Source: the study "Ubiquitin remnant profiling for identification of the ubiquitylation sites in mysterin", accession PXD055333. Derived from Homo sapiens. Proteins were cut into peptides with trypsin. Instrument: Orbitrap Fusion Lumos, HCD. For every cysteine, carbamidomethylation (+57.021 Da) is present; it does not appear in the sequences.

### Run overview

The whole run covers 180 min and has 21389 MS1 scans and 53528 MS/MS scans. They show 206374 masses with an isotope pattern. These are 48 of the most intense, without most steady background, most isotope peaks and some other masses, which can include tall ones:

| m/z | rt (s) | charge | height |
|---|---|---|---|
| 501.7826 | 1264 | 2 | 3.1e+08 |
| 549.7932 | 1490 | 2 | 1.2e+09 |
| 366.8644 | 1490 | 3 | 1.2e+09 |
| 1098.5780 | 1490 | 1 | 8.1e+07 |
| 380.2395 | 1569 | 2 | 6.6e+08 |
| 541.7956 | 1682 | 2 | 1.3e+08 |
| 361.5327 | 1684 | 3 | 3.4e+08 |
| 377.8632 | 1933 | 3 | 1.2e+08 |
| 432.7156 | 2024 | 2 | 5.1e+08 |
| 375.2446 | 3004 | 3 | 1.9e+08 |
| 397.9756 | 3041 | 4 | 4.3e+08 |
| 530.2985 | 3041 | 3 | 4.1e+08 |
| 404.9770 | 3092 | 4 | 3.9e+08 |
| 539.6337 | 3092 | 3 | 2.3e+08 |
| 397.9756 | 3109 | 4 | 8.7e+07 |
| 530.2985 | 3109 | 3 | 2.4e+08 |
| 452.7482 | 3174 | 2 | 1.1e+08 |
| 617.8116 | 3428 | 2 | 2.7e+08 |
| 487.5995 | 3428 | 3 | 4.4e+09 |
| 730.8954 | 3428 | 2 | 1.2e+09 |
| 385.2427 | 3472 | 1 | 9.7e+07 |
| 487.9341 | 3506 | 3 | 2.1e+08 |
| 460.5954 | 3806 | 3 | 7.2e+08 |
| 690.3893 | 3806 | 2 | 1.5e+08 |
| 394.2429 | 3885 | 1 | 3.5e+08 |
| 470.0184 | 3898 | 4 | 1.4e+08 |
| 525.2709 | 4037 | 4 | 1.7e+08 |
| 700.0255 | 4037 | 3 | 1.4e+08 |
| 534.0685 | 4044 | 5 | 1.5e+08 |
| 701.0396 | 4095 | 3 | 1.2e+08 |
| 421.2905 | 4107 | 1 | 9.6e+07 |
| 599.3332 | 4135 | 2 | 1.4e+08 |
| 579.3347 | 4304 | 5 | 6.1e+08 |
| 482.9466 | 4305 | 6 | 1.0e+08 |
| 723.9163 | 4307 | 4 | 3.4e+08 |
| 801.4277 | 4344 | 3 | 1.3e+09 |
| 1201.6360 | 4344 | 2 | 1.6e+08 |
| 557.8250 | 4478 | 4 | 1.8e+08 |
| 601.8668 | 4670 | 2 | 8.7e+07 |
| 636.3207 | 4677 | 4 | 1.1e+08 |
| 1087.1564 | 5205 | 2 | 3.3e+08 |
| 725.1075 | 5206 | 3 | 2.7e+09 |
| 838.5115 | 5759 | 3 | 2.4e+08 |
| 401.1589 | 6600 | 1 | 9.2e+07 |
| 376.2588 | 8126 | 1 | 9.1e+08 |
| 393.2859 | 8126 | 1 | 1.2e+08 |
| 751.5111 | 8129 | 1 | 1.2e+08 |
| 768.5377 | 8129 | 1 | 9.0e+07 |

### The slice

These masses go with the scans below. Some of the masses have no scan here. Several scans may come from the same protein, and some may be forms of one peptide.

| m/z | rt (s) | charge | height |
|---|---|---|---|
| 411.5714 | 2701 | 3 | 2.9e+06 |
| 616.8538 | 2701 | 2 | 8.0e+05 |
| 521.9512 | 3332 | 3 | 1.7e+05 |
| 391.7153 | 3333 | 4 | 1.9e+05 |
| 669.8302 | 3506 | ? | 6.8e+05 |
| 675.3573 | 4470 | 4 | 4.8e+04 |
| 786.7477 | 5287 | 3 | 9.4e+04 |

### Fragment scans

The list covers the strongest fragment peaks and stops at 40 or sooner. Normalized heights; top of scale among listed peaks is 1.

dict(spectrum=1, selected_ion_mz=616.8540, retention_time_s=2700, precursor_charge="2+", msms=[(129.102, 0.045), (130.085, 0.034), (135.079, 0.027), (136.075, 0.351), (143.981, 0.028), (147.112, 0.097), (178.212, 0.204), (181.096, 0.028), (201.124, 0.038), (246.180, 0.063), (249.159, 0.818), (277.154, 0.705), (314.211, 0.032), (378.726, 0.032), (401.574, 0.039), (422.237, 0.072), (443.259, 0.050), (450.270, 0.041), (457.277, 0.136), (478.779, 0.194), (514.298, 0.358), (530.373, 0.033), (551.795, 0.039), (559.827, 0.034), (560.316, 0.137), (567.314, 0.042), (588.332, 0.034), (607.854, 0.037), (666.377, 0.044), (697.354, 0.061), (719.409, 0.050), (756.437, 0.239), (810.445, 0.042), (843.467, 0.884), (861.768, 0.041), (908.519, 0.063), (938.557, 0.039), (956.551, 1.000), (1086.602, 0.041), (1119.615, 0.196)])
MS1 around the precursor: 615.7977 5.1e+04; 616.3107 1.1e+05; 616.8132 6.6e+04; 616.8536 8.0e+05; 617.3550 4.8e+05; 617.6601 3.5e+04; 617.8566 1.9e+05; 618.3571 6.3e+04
Peak labels:
y1-H2O 129.102
y1-NH3 130.085
imm(Y) 136.075
y1 147.112
internal LS 201.124
y2 246.180
a2 249.159
b2 277.154
y6(2+) 378.726
y7(2+) 422.237
internal LSK(gg) 443.259
y4 457.277
y8(2+) 478.779
y5 514.298
y9-NH3(2+) 551.795
y9(2+) 560.316
p-H2O(2+) 607.854
b5 719.409
y6 756.437
y7 843.467
y8 956.551
b9 1086.602
y9 1119.615
Match: IYLSK(gg)GPNVK, probability 99%

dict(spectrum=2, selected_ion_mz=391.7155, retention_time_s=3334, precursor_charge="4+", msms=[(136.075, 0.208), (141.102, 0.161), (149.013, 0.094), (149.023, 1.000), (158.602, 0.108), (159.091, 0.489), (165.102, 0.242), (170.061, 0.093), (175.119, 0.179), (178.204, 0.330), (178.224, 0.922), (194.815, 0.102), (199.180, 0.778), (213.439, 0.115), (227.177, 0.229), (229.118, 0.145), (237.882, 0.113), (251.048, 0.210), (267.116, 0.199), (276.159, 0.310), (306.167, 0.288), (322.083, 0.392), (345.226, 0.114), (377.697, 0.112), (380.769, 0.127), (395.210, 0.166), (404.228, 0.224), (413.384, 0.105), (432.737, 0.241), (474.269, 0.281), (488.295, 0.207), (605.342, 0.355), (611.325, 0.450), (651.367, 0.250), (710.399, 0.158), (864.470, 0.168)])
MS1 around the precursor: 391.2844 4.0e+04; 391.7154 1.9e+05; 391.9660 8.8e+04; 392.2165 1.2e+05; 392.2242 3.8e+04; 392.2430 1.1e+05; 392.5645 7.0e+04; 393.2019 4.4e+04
Peak labels:
imm(W) 159.091
y1 175.119
y5(2+) 306.167
y3 345.226
y7(2+) 404.228
y8(2+) 432.737
y4 474.269
y5 611.325
y6 710.399
y8 864.470
Match: TK(gg)GLWGPVHELGR, probability 99%

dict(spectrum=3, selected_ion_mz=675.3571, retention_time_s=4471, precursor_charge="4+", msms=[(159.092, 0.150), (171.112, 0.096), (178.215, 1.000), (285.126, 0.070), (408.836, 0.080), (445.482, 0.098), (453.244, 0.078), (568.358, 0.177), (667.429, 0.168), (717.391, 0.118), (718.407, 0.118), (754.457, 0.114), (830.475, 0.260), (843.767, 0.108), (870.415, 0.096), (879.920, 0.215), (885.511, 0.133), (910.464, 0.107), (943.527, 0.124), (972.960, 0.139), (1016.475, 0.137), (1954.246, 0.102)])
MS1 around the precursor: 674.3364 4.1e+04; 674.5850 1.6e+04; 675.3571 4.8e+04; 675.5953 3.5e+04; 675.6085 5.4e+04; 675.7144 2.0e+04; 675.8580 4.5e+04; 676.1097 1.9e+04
Peak labels:
b2 171.112
y6 717.391
y7 830.475
y15(2+) 910.464
Match: GLEEITVHNKDEVYQILEK(gg)GAAK, probability 55%; anything else, probability 45%

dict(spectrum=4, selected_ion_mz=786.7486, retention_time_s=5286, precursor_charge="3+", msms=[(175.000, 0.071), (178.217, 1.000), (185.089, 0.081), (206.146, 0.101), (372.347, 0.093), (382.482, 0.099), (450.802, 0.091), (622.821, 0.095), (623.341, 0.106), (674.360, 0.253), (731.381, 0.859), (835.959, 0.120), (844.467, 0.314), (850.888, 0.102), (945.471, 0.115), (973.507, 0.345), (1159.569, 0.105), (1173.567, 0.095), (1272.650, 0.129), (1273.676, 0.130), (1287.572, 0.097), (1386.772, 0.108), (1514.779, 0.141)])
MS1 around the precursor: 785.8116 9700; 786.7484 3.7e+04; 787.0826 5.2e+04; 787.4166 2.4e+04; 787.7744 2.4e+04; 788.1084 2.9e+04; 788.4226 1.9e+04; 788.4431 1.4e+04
Peak labels:
y6 674.360
y7 731.381
y8 844.467
b7 945.471
y9 973.507
b9 1159.569
b10 1272.650
b12 1514.779
Match: LPTK(gg)DFEVDLLEIGGSQNLR, probability 90%

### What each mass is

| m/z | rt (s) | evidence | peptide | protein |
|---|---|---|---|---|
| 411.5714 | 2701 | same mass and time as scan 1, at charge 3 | IYLSK(gg)GPNVK | TCAF1 |
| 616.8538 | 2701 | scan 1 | IYLSK(gg)GPNVK | TCAF1 |
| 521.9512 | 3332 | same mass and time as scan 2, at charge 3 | TK(gg)GLWGPVHELGR | TCAF1 |
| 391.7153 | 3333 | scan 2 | TK(gg)GLWGPVHELGR | TCAF1 |
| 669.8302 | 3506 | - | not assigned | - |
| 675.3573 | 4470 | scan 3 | GLEEITVHNKDEVYQILEK(gg)GAAK (uncertain) | KIF11, if the peptide is right |
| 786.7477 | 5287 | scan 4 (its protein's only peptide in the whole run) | LPTK(gg)DFEVDLLEIGGSQNLR | ARL10 (rests on one peptide) |

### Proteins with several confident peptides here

- Scans 1 and 2: 2 peptides of TRPM8 channel-associated factor 1 (TCAF1, Q9Y4C2). These scans cover residues 749-761 and 813-822 of its 921 residues.